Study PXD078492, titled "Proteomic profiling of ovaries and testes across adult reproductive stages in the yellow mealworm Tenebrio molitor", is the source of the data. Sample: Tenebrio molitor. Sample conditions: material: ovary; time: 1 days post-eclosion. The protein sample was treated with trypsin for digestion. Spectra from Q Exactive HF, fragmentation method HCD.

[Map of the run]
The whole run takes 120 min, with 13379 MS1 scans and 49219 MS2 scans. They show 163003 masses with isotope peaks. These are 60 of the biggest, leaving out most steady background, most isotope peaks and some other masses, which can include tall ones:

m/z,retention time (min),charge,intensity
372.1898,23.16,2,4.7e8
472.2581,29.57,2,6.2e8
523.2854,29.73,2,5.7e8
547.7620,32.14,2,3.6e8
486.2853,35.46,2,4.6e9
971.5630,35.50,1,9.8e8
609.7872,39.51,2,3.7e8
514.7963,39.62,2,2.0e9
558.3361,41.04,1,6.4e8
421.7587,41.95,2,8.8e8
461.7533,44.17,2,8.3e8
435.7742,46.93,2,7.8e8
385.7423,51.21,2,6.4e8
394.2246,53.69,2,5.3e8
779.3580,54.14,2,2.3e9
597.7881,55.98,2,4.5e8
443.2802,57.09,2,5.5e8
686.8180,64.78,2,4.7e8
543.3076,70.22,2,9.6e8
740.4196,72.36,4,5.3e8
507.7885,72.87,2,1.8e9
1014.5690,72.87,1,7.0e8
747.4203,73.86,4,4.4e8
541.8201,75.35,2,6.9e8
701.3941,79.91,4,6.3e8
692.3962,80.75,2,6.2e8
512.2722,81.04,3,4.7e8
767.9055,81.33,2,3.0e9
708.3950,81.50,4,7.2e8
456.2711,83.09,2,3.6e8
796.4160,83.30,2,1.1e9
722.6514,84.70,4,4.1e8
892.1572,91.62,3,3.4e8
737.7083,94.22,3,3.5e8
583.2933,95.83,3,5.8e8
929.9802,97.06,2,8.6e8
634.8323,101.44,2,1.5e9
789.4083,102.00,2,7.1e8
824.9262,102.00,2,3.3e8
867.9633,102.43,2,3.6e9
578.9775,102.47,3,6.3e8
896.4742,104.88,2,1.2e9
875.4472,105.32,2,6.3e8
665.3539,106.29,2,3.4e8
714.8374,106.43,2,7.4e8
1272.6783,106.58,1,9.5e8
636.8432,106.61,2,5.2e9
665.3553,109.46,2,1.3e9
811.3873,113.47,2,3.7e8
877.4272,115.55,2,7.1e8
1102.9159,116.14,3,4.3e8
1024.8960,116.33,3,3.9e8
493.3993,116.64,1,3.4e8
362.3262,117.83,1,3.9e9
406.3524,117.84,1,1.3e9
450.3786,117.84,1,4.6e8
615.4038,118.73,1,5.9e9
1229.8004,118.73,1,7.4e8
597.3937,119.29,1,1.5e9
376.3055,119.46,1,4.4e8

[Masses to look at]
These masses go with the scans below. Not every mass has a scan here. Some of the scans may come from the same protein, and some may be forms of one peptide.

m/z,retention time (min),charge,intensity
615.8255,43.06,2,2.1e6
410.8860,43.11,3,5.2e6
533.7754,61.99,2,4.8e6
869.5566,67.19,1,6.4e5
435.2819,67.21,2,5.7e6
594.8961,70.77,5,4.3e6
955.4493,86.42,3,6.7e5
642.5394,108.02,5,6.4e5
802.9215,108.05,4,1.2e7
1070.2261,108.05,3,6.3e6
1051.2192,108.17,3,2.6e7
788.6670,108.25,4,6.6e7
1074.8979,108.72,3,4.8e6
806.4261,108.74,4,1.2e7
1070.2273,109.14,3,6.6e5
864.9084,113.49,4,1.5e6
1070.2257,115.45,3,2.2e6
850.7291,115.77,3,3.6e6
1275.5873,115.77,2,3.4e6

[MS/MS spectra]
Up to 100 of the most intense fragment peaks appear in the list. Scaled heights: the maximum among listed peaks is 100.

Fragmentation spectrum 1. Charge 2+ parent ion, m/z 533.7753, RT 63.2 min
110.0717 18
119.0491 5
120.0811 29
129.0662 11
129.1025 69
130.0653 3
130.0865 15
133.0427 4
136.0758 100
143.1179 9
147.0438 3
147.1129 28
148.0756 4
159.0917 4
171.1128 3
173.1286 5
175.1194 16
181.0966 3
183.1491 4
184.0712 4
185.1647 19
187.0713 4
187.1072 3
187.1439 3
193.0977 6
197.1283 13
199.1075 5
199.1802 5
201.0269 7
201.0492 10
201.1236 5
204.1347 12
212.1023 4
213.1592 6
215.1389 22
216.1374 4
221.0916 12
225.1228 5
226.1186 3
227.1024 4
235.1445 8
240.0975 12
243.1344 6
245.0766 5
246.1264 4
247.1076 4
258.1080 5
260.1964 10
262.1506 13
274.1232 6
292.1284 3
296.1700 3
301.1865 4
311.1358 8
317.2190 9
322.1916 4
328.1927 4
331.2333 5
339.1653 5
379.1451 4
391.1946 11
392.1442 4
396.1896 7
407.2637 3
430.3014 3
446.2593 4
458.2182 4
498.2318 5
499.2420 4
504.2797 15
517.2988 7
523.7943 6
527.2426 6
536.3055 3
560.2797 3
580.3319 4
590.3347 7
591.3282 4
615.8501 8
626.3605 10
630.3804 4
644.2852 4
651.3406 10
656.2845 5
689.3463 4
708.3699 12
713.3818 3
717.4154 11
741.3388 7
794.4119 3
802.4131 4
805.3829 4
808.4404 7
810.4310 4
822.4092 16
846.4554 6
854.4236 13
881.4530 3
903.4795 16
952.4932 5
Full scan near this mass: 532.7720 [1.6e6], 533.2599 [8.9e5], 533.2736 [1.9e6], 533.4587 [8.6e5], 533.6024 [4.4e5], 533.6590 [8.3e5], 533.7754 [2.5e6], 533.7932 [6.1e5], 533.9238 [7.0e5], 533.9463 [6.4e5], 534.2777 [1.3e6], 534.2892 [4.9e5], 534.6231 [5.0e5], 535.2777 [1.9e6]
Matched peaks: 147.11 y1 +K, 260.20 y2 +I, 331.23 y3 +A, 446.26 y4 +D, 517.30 y5 +A, 630.38 y6 +L, 717.42 y7 +S, 846.46 y8 +E, 903.48 y9 +G, 221.09 b2 +YG, 129.10 y1-H2O, 130.09 y1-NH3, 193.10 a2, 258.11 internal ADA, 136.08 immonium Y
Interpretation: YGESLADAIK 99%

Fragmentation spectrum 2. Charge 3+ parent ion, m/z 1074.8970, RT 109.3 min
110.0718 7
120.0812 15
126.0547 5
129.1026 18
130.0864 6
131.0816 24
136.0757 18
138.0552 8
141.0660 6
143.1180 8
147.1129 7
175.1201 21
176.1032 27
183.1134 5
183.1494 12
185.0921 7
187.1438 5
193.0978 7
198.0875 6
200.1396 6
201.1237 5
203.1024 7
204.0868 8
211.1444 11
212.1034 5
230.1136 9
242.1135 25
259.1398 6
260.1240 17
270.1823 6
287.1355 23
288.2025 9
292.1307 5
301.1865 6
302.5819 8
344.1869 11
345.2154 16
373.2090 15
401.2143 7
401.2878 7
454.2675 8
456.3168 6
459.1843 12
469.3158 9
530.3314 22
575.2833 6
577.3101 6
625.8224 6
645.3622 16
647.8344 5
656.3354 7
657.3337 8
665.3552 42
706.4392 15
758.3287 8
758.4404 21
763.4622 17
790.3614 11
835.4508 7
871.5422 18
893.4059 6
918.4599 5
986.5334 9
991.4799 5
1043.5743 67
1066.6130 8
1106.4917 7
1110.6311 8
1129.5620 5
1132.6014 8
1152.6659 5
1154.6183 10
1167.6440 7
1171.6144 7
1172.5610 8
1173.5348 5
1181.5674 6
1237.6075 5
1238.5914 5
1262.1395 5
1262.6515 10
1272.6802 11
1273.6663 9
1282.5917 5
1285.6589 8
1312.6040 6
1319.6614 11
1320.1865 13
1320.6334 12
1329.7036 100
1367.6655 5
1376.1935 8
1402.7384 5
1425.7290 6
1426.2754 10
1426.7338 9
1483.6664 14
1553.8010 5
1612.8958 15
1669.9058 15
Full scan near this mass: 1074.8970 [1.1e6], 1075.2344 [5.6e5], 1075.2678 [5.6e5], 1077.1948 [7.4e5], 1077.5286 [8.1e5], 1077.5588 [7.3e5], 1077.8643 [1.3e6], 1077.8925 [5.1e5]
Matched peaks: 175.12 y1 +R, 288.20 y2 +L, 401.29 y3 +I, 763.46 y6 +PH[Carbamidomethyl]A, 1110.63 y9 +YAL, 1167.64 y10 +G, 1669.91 y14, 835.45 y14++, 1132.60 y20++, 1262.14 y23++ +SGD, 1319.66 y24++ +D, 1425.73 y26++ +VL, 203.10 b2 +TT, 260.12 b3 +G, 373.21 b4 +I, 1553.80 b16, 1376.19 b26++, 185.09 b2-H2O, 242.11 b3-H2O, 454.27 b5-H2O, 1129.56 b22-H2O++, 345.22 a4, 270.18 internal GIV, 292.13 internal GYA, 110.07 immonium H, 136.08 immonium Y, 1262.65 y23++ isotope
Interpretation: TTGIVLDSGDGVTHTVPIYEGYALPH[Carbamidomethyl]AILR 25%; or TTGIVLDSGDGVTHTVPIYE[Carbamidomethyl]GYALPHAILR 5%
The peaks do not settle the modification site.

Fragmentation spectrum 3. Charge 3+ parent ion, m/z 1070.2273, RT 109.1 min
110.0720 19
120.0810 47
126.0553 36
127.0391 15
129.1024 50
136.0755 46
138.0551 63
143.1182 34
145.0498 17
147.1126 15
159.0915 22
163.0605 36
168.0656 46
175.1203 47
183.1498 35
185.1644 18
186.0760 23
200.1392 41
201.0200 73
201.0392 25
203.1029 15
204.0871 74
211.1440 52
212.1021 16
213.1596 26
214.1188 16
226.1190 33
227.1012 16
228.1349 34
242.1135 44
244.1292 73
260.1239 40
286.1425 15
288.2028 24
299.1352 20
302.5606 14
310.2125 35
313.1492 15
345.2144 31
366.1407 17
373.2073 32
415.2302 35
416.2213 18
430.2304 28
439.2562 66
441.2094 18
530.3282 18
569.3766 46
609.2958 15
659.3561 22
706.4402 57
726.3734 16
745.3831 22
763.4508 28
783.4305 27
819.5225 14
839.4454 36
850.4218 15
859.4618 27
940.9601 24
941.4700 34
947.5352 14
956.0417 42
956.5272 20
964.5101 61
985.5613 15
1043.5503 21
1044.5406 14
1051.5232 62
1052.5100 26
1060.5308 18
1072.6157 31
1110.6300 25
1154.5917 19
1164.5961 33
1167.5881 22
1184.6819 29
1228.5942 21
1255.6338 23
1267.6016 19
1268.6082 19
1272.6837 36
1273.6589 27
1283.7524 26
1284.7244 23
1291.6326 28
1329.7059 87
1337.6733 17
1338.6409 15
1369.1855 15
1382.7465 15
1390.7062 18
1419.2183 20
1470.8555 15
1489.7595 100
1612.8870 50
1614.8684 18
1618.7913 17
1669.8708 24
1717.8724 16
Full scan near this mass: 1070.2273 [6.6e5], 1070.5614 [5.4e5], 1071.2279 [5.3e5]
Matched peaks: 175.12 y1 +R, 288.20 y2 +L, 706.44 y6, 819.52 y7 +L, 1110.63 y10 +GYA, 1612.89 y14, 1154.59 y21++, 260.12 b2 +[Carbamidomethyl]-TT, 430.23 b4 +GI, 1369.19 b26++, 345.21 y6-NH3++, 242.11 b2-H2O, 299.14 b3-H2O, 1291.63 b25-H2O++, 110.07 immonium H, 136.08 immonium Y
Interpretation: [Carbamidomethyl]-TTGIVLDSGDGVSHTVPIYEGYALPHAILR 10%; or TTGIVLDSGDGVSH[Carbamidomethyl]TVPIYEGYALPHAILR 10%; or TTGIVLD[Carbamidomethyl]SGDGVSHTVPIYEGYALPHAILR 5%
The peaks do not settle the modification site.

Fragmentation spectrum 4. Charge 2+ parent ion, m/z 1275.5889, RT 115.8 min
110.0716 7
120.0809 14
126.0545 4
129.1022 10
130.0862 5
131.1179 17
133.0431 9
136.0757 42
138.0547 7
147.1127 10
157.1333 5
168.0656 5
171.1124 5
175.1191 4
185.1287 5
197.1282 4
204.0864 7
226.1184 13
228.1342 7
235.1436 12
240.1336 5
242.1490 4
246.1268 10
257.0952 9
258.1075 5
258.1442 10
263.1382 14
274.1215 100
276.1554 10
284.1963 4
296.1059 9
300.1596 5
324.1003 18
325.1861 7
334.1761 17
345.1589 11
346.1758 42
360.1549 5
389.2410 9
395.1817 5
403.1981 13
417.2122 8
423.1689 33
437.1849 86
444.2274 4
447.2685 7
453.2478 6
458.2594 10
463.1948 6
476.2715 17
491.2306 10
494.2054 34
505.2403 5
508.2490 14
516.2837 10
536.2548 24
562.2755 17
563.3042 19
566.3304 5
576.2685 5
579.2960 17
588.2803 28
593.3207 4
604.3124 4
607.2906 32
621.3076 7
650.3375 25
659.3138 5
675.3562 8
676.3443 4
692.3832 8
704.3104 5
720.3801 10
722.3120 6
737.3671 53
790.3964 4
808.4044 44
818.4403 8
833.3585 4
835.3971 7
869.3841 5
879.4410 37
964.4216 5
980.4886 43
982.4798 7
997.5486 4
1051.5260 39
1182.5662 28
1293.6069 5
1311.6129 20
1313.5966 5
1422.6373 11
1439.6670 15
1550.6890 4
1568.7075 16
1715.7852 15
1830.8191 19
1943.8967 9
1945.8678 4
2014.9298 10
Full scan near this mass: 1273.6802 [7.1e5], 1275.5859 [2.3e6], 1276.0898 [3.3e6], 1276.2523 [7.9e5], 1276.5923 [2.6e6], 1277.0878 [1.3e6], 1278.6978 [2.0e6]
Matched peaks: 147.11 y1 +K, 276.16 y2 +E, 389.24 y3 +L, 476.27 y4 +S, 563.30 y5 +S, 650.34 y6 +S, 737.37 y7 +S, 808.40 y8 +A, 879.44 y9 +A, 980.49 y10 +T, 1051.53 y11 +A, 1182.57 y12 +M, 1311.61 y13 +E, 1439.67 y14 +Q, 1568.71 y15 +E, 1715.79 y16 +F, 1830.82 y17 +D, 1943.90 y18 +L, 2014.93 y19 +A, 274.12 b2 +LC[Carbamidomethyl], 437.18 b3 +Y, 536.25 b4 +V, 607.29 b5 +A, 720.38 b6 +L, 835.40 b7 +D, 982.48 b8 +F, 129.10 y1-H2O, 130.09 y1-NH3, 258.14 y2-H2O, 458.26 y4-H2O, 790.40 y8-H2O, 1293.61 y13-H2O, 1422.64 y14-NH3, 1550.69 y15-H2O, 246.13 a2, 579.30 a5, 692.38 a6, 157.13 internal AL-CO, 171.11 internal VA, 185.13 internal AL, 235.14 internal YV-CO, 258.11 internal EQ, 263.14 internal YV, 284.20 internal VAL, 296.11 internal C[Carbamidomethyl]Y-CO, 324.10 internal C[Carbamidomethyl]Y, 334.18 internal YVA, 423.17 internal C[Carbamidomethyl]YV, 494.21 internal C[Carbamidomethyl]YVA, 120.08 immonium F, 133.04 immonium C(cam), 136.08 immonium Y
Interpretation: LC[Carbamidomethyl]YVALDFEQEMATAASSSSLEK 99%

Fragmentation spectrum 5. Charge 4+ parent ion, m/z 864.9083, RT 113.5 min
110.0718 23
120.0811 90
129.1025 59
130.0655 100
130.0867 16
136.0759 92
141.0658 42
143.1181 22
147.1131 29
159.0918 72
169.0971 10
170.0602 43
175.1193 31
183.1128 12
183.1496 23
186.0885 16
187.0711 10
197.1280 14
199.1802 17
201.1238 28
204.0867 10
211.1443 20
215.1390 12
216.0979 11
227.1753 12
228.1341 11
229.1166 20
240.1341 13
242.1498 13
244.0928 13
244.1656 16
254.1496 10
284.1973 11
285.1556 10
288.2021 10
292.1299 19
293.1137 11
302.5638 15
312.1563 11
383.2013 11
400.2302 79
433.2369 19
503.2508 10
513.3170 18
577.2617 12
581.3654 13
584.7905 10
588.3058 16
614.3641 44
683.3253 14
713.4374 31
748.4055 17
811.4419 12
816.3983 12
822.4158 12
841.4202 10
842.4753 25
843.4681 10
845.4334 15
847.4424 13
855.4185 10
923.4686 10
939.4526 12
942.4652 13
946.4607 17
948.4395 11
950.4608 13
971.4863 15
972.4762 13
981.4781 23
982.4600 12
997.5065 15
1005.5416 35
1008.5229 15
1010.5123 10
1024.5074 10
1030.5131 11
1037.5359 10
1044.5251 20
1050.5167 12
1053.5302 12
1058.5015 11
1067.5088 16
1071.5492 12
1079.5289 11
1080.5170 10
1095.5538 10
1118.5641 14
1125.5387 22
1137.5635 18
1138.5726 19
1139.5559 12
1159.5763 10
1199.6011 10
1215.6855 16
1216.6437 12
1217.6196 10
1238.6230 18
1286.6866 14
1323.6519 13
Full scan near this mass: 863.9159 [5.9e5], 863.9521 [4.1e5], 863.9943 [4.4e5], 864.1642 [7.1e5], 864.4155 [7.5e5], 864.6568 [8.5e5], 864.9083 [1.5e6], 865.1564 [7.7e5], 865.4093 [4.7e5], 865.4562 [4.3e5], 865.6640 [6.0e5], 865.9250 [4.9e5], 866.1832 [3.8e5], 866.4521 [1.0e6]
Matched peaks: 175.12 y1 +R, 288.20 y2 +L, 841.42 y6, 942.47 y7 +T, 1079.53 y8 +H, 822.42 y12++, 1067.51 y16++, 503.25 b4, 1137.56 b10, 1323.65 b11 +W, 1058.50 y16-H2O++, 110.07 immonium H, 120.08 immonium F, 136.08 immonium Y, 159.09 immonium W, 1138.57 b10 isotope
Interpretation: YPIEHGIVNNWDDMEKIWHHTFYNELR 70%

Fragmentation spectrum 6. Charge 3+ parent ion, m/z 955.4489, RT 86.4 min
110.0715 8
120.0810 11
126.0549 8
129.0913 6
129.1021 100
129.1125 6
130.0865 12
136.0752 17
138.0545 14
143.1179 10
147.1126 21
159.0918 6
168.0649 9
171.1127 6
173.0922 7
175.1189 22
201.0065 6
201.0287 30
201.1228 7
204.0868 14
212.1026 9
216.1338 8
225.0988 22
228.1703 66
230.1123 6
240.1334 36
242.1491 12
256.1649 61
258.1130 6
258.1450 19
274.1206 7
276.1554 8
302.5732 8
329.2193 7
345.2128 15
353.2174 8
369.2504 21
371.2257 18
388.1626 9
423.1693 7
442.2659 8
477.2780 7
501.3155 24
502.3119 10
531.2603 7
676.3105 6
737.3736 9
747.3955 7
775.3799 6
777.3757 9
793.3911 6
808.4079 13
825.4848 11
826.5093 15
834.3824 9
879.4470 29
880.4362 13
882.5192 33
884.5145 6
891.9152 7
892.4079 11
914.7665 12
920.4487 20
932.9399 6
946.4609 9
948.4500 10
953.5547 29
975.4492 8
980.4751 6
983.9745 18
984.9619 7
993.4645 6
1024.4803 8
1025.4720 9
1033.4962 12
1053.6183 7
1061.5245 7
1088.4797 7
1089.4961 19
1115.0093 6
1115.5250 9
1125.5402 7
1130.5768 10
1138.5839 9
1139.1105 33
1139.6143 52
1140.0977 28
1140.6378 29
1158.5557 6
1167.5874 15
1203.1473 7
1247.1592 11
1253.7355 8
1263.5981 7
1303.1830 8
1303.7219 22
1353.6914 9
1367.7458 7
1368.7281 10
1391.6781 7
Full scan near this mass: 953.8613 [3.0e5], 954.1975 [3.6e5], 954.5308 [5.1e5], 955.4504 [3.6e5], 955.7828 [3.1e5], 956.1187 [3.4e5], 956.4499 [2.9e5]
Matched peaks: 147.11 y1 +K, 276.16 y2 +E, 737.37 y7, 808.41 y8 +A, 879.45 y9 +A, 980.48 y10 +T, 258.15 b2 +EK, 371.23 b3 +L, 531.26 b4 +C[Carbamidomethyl], 793.39 b6 +YV, 777.38 b12++, 993.46 b16++, 129.10 y1-H2O, 130.09 y1-NH3, 1033.50 y11-H2O, 1158.56 y21-H2O++, 240.13 b2-H2O, 353.22 b3-H2O, 676.31 b5-H2O, 775.38 b6-H2O, 120.08 immonium F, 136.08 immonium Y
Interpretation: EKLC[Carbamidomethyl]YVALDFE[Carbamidomethyl]QEMATAASSSSLEK 15%; or EKLC[Carbamidomethyl]YVALD[Carbamidomethyl]FEQEMATAASSSSLEK 10%; or EKLC[Carbamidomethyl]YVALDFEQEM[Carbamidomethyl]ATAASSSSLEK 10%; or EKLC[Carbamidomethyl]YVALDFEQE[Carbamidomethyl]MATAASSSSLEK 5%
The peaks do not settle the modification site.

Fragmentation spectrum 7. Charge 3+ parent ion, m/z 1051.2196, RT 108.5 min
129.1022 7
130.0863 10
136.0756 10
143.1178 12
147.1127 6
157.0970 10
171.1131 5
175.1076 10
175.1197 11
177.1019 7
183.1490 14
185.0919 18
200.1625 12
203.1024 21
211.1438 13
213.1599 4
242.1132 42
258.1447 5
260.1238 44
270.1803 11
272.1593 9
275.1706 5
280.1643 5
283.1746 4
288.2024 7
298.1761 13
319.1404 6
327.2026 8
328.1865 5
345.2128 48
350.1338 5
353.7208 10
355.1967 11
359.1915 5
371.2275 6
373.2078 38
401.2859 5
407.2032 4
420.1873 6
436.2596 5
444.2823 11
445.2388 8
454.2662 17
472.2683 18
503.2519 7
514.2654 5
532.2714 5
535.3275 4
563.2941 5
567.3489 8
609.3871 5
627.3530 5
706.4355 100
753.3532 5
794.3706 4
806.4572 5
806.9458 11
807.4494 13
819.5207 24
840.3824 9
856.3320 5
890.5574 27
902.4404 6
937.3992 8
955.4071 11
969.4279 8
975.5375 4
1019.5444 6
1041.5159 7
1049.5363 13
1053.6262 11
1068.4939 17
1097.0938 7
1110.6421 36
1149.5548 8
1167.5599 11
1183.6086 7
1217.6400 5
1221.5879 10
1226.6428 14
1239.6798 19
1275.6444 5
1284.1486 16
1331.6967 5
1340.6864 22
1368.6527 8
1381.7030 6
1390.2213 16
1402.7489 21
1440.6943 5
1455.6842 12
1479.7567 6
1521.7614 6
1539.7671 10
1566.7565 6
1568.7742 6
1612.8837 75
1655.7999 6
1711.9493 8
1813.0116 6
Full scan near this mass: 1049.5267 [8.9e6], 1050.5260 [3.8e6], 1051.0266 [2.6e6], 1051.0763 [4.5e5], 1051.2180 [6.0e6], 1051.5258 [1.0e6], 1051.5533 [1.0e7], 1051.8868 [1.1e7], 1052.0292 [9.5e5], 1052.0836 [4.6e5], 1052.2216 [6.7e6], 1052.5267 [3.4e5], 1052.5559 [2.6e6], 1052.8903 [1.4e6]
Matched peaks: 175.12 y1 +R, 288.20 y2 +L, 401.29 y3 +I, 609.39 y5 +HA, 706.44 y6 +P, 353.72 y6++, 819.52 y7 +L, 890.56 y8 +A, 1053.63 y9 +Y, 1110.64 y10 +G, 1239.68 y11 +E, 1402.75 y12 +Y, 1612.88 y14 +PI, 806.95 y14++, 1711.95 y15 +V, 1813.01 y16 +T, 975.54 y17++ +H, 1097.09 y20++ +GVS, 1226.64 y23++ +SGD, 1284.15 y24++ +D, 1390.22 y26++ +VL, 203.10 b2 +TT, 260.12 b3 +G, 373.21 b4 +I, 1440.69 b15, 1539.77 b16 +V, 345.21 y6-NH3++, 1217.64 y23-H2O++, 1275.64 y24-NH3++, 1331.70 y25-H2O++, 1381.70 y26-NH3++, 185.09 b2-H2O, 242.11 b3-H2O, 355.20 b4-H2O, 454.27 b5-H2O, 567.35 b6-H2O, 1521.76 b16-H2O, 175.11 a2, 129.10 internal GV-CO, 143.12 internal GI-CO, 157.10 internal GV, 171.11 internal GI, 183.15 internal PI-CO, 211.14 internal PI, 213.16 internal IV, 270.18 internal GIV, 272.16 internal TGI, 280.16 internal TVP-H2O, 298.18 internal TVP, 328.19 internal VLD, 350.13 internal YEG, 371.23 internal TGIV, 503.25 internal PIYE, 136.08 immonium Y, 807.45 y14++ isotope
Interpretation: TTGIVLDSGDGVSHTVPIYEGYALPHAILR 99%

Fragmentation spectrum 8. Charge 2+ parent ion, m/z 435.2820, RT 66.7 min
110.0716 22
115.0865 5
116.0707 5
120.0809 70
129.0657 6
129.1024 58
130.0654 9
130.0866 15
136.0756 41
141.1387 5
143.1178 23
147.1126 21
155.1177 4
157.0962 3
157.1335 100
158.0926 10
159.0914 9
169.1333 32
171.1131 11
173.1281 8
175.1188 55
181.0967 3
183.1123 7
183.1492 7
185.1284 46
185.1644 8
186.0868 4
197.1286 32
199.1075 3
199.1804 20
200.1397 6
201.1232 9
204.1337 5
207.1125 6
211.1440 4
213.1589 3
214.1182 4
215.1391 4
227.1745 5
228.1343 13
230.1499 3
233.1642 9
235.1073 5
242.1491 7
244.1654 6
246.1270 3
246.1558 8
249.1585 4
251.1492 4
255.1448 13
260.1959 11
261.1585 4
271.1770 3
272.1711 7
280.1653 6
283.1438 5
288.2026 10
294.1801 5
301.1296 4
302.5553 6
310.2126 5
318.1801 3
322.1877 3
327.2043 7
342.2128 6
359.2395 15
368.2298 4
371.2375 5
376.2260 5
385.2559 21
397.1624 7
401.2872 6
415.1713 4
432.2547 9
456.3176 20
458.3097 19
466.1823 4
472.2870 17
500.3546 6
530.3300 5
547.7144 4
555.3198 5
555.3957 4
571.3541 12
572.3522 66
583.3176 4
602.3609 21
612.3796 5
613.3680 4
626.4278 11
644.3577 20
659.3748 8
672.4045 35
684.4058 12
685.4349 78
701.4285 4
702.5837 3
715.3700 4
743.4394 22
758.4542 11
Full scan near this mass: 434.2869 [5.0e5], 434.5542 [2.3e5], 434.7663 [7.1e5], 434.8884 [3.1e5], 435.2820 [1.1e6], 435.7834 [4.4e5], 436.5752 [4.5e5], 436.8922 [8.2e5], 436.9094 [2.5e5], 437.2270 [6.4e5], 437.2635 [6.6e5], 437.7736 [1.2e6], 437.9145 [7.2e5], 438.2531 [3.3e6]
Matched peaks: 175.12 y1 +R, 246.16 y2 +A, 359.24 y3 +L, 458.31 y4 +V, 572.35 y5 +N, 685.43 y6 +I, 185.13 b2 +AI, 158.09 y1-NH3, 342.21 y3-NH3, 555.32 y5-NH3, 157.13 a2, 327.20 internal INV
Interpretation: AIINVLAR 95%

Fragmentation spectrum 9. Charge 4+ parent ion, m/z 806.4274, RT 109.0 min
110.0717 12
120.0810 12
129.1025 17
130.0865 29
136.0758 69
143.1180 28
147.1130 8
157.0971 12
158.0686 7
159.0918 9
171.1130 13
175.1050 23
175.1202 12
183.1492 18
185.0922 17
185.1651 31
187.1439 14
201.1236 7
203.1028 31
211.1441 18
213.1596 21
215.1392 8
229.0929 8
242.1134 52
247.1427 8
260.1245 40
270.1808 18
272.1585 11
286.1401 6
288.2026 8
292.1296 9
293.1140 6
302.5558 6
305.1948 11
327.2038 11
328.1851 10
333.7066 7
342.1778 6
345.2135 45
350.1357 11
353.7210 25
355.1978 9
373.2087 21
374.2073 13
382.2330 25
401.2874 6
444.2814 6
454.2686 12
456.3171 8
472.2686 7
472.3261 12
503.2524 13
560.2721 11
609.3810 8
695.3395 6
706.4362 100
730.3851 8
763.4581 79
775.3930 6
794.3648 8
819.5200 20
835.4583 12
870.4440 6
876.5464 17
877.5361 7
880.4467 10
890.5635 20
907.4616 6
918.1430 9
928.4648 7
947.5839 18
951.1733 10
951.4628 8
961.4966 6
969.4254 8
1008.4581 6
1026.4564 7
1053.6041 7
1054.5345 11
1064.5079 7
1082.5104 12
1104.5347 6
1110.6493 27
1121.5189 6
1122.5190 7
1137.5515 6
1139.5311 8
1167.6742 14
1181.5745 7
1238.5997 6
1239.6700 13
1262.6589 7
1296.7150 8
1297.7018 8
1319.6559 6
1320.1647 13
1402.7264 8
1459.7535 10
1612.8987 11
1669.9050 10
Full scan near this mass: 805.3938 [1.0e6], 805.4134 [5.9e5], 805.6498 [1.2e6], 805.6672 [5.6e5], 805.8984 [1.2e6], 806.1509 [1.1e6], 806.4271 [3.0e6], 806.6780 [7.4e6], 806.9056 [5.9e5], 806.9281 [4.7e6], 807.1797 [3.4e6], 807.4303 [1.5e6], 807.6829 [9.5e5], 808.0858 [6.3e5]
Matched peaks: 175.12 y1 +R, 288.20 y2 +L, 401.29 y3 +I, 472.33 y4 +A, 609.38 y5 +H, 305.19 y5++, 706.44 y6 +P, 353.72 y6++, 819.52 y7 +L, 890.56 y8 +A, 1053.60 y9 +Y, 1110.65 y10 +G, 1296.72 y11 +E[Carbamidomethyl], 1459.75 y12 +Y, 730.39 y12++, 1669.91 y14 +PI, 835.46 y14++, 1319.66 y24++, 203.10 b2 +TT, 260.12 b3 +G, 373.21 b4 +I, 472.27 b5 +V, 345.21 y6-NH3++, 185.09 b2-H2O, 242.11 b3-H2O, 355.20 b4-H2O, 454.27 b5-H2O, 175.11 a2, 444.28 a5, 129.10 internal GV-CO, 143.12 internal GI-CO, 157.10 internal GV, 171.11 internal GI, 183.15 internal PI-CO, 185.17 internal IV-CO, 201.12 internal VT, 211.14 internal PI, 213.16 internal IV, 270.18 internal GIV, 272.16 internal TGI, 292.13 internal GYA, 328.19 internal VLD, 350.14 internal YE[Carbamidomethyl], 374.21 internal PIY, 560.27 internal PIYE[Carbamidomethyl], 110.07 immonium H, 136.08 immonium Y, 1320.16 y24++ isotope
Interpretation: TTGIVLDSGDGVTHTVPIYE[Carbamidomethyl]GYALPHAILR 35%; or TTGIVLDSGDGVTHTVPIYEGYALPH[Carbamidomethyl]AILR 25%
The peaks do not settle the modification site.

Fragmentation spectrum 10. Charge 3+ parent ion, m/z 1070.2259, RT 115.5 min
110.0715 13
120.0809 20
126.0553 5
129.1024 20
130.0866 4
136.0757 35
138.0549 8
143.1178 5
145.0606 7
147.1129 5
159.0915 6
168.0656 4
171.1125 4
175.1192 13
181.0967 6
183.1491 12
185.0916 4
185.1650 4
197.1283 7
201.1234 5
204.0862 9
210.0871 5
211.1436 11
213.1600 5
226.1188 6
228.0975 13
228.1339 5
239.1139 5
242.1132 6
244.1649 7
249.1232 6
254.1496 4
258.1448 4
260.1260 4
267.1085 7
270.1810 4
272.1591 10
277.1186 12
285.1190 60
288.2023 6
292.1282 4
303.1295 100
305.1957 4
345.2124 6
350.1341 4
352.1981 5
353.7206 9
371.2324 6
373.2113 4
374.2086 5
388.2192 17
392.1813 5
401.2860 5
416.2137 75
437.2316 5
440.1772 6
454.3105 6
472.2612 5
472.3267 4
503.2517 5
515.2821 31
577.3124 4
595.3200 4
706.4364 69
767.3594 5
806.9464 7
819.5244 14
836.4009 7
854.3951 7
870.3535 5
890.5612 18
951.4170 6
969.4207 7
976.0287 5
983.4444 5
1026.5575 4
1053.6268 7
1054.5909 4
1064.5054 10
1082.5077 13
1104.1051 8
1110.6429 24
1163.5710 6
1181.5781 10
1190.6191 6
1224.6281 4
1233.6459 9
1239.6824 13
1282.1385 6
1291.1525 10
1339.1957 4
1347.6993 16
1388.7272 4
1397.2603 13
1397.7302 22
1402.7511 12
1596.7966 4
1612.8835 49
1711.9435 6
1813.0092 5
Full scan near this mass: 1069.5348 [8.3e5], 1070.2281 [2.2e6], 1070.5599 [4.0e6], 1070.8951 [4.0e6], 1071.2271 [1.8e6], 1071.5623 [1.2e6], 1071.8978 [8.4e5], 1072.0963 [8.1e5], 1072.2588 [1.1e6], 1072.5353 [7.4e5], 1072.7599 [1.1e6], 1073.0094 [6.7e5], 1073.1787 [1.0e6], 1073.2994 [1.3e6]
Matched peaks: 175.12 y1 +R, 288.20 y2 +L, 401.29 y3 +I, 472.33 y4 +A, 305.20 y5++ +H, 706.44 y6 +P, 353.72 y6++, 819.52 y7 +L, 890.56 y8 +A, 1053.63 y9 +Y, 1110.64 y10 +G, 1239.68 y11 +E, 1402.75 y12 +Y, 1612.88 y14 +PI, 806.95 y14++, 1711.94 y15 +V, 1813.01 y16 +T, 1104.11 y20++, 1233.65 y23++ +SGD, 1291.15 y24++ +D, 1347.70 y25++ +L, 145.06 b1 +[Carbamyl]-T, 303.13 b3 +TG, 416.21 b4 +I, 515.28 b5 +V, 1596.80 b16, 454.31 y4-H2O, 345.21 y6-NH3++, 1224.63 y23-H2O++, 1282.14 y24-H2O++, 1339.20 y25-NH3++, 1388.73 y26-NH3++, 228.10 b2-H2O, 285.12 b3-H2O, 388.22 a4, 143.12 internal GI-CO, 171.11 internal GI, 183.15 internal PI-CO, 185.17 internal IV-CO, 197.13 internal VP, 201.12 internal VT, 211.14 internal PI, 213.16 internal IV, 239.11 internal TH, 254.15 internal TGI-H2O, 258.14 internal GVT, 270.18 internal GIV, 272.16 internal TGI, 292.13 internal GYA, 350.13 internal YEG, 371.23 internal TGIV, 374.21 internal PIY, 503.25 internal PIYE, 110.07 immonium H, 136.08 immonium Y
Interpretation: [Carbamyl]-TTGIVLDSGDGVTHTVPIYEGYALPHAILR 90%

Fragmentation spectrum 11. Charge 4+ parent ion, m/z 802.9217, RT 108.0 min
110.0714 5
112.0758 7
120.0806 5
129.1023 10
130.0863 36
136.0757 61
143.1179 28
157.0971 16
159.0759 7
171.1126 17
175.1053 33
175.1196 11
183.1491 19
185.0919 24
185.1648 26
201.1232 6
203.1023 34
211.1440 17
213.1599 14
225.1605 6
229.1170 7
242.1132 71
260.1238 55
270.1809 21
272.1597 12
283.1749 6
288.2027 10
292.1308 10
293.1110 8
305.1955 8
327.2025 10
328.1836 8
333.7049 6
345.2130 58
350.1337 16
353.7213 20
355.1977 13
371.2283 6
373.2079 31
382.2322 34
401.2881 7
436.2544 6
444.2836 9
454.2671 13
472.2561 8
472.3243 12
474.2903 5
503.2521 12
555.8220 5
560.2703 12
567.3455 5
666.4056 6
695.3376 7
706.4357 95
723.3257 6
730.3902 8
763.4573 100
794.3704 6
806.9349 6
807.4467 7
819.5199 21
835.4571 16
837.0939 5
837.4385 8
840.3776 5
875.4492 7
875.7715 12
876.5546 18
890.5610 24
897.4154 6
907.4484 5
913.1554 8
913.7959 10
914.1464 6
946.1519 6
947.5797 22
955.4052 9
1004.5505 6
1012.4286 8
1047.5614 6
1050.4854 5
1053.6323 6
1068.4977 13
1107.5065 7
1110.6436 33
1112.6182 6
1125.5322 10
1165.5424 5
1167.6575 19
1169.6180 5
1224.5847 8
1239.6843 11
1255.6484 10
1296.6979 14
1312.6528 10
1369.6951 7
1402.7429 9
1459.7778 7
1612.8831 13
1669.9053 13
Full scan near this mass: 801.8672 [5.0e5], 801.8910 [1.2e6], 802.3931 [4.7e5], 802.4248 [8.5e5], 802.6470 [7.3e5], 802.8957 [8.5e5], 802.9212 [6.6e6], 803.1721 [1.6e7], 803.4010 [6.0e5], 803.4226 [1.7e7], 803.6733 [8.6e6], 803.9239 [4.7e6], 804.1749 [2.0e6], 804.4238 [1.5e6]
Against scan 7, the neutral mass is about 57.02 Da heavier. The peaks in common include scan 7's b2, b3, b4, y1, y2 and y3. Moved by the same mass, divided by the ion's charge: that scan's y5 to 666.41, y6 to 763.46, y6++ to 382.23, y7 to 876.55, y8 to 947.58.
Matched peaks: 175.12 y1 +R, 288.20 y2 +L, 401.29 y3 +I, 472.32 y4 +A, 666.41 y5 +H[Carbamidomethyl], 333.70 y5++, 763.46 y6 +P, 382.23 y6++, 876.55 y7 +L, 947.58 y8 +A, 474.29 y8++, 1110.64 y9 +Y, 555.82 y9++, 1167.66 y10 +G, 1296.70 y11 +E, 1459.78 y12 +Y, 730.39 y12++, 1669.91 y14 +PI, 835.46 y14++, 1047.56 y18++, 837.09 y23+++, 1312.65 y24++ +D, 946.15 y26+++ +VL, 203.10 b2 +TT, 260.12 b3 +G, 373.21 b4 +I, 875.45 b18++, 185.09 b2-H2O, 242.11 b3-H2O, 355.20 b4-H2O, 454.27 b5-H2O, 567.35 b6-H2O, 175.11 a2, 345.21 a4, 129.10 internal GV-CO, 143.12 internal GI-CO, 157.10 internal GV, 159.08 internal TG, 171.11 internal GI, 183.15 internal PI-CO, 185.16 internal IV-CO, 201.12 internal TV, 211.14 internal PI, 213.16 internal IV, 229.12 internal LD, 270.18 internal GIV, 272.16 internal TGI, 292.13 internal GYA, 293.11 internal YE, 350.13 internal YEG, 371.23 internal TGIV, 503.25 internal PIYE, 560.27 internal PIYEG, 110.07 immonium H, 136.08 immonium Y
Interpretation: TTGIVLDSGDGVSHTVPIYEGYALPH[Carbamidomethyl]AILR 85%

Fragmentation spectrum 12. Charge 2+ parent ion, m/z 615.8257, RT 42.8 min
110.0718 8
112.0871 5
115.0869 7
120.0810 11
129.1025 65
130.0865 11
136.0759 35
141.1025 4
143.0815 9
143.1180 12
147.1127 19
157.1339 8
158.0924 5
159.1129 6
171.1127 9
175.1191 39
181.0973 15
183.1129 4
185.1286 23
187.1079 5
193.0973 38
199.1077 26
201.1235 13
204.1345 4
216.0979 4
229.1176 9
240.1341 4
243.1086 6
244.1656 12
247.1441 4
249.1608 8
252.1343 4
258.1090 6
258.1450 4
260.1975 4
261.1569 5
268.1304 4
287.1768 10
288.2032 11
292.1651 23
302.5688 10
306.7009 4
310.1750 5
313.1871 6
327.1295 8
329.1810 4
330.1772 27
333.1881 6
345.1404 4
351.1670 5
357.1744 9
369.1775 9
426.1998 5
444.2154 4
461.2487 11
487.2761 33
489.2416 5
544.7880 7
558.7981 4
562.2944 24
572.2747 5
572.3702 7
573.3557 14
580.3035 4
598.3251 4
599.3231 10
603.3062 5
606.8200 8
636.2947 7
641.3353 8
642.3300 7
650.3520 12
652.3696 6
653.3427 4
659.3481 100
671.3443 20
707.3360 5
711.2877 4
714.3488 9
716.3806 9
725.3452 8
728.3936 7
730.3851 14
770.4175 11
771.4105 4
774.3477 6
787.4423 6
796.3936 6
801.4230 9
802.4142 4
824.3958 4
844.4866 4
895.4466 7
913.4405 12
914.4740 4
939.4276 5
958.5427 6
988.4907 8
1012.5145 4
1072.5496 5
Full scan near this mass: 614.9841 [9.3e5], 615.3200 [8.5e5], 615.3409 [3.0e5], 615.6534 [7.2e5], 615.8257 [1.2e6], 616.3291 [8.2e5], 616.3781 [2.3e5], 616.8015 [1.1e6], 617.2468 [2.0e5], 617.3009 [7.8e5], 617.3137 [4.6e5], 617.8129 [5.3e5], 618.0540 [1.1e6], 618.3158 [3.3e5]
Matched peaks: 175.12 y1 +R, 787.44 y6, 487.28 y8++ +SV, 544.79 y9++ +D, 580.30 y10++ +A, 143.08 b2 +AA, 258.11 b3 +D, 345.14 b4 +S, 158.09 y1-NH3, 671.34 y5-NH3, 770.42 y6-NH3, 327.13 b4-H2O, 426.20 b5-H2O, 115.09 a2, 606.82 precursor-H2O++, 112.09 immonium R-NH3
Interpretation: AADSVVDEIRR 90%

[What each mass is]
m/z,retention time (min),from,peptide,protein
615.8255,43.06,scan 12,AADSVVDEIRR,Peroxisomal multifunctional enzyme type 2 (A0A8J6H888)
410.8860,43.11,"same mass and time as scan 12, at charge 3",AADSVVDEIRR,Peroxisomal multifunctional enzyme type 2 (A0A8J6H888)
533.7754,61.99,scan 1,YGESLADAIK,Annexin (A0A8J6HML5)
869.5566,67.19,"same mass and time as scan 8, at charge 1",AIINVLAR,Annexin (A0A8J6HML5)
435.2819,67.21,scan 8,AIINVLAR,Annexin (A0A8J6HML5)
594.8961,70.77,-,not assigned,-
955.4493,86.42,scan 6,EKLC[Carbamidomethyl]YVALDFE[Carbamidomethyl]QEMATAASSSSLEK (only a guess),"Intraflagellar transport protein 56 (A0A8J6HBF3), if the peptide is right"
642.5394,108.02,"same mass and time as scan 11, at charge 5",TTGIVLDSGDGVSHTVPIYEGYALPH[Carbamidomethyl]AILR,Intraflagellar transport protein 56 (A0A8J6HBF3)
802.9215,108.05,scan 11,TTGIVLDSGDGVSHTVPIYEGYALPH[Carbamidomethyl]AILR,Intraflagellar transport protein 56 (A0A8J6HBF3)
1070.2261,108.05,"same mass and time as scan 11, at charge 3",TTGIVLDSGDGVSHTVPIYEGYALPH[Carbamidomethyl]AILR,Intraflagellar transport protein 56 (A0A8J6HBF3)
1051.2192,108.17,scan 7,TTGIVLDSGDGVSHTVPIYEGYALPHAILR,Intraflagellar transport protein 56 (A0A8J6HBF3)
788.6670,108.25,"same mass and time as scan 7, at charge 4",TTGIVLDSGDGVSHTVPIYEGYALPHAILR,Intraflagellar transport protein 56 (A0A8J6HBF3)
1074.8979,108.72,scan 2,TTGIVLDSGDGVTHTVPIYEGYALPH[Carbamidomethyl]AILR (only a guess),"a variant or close relative of Intraflagellar transport protein 56 (A0A8J6HBF3), if the peptide is right"
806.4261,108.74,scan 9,TTGIVLDSGDGVTHTVPIYE[Carbamidomethyl]GYALPHAILR (only a guess),"a variant or close relative of Intraflagellar transport protein 56 (A0A8J6HBF3), if the peptide is right"
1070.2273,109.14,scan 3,[Carbamidomethyl]-TTGIVLDSGDGVSHTVPIYEGYALPHAILR (only a guess),"Intraflagellar transport protein 56 (A0A8J6HBF3), if the peptide is right"
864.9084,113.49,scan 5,YPIEHGIVNNWDDMEKIWHHTFYNELR (uncertain),"a variant or close relative of Intraflagellar transport protein 56 (A0A8J6HBF3), if the peptide is right"
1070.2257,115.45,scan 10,[Carbamyl]-TTGIVLDSGDGVTHTVPIYEGYALPHAILR,a variant or close relative of Intraflagellar transport protein 56 (A0A8J6HBF3)
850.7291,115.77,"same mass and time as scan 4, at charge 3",LC[Carbamidomethyl]YVALDFEQEMATAASSSSLEK,Intraflagellar transport protein 56 (A0A8J6HBF3)
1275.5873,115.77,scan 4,LC[Carbamidomethyl]YVALDFEQEMATAASSSSLEK,Intraflagellar transport protein 56 (A0A8J6HBF3)

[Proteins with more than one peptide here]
- Scans 1 and 8: 2 peptides of Annexin (GEV33_004795, A0A8J6HML5). These scans cover residues 230-237 and 485-494 of its 1771 residues.
- Scans 4, 7, 10 and 11: 3 peptides of Intraflagellar transport protein 56 (GEV33_011209, A0A8J6HBF3) or of its close relatives. Scans 2, 3, 5, 6 and 9 may belong here too.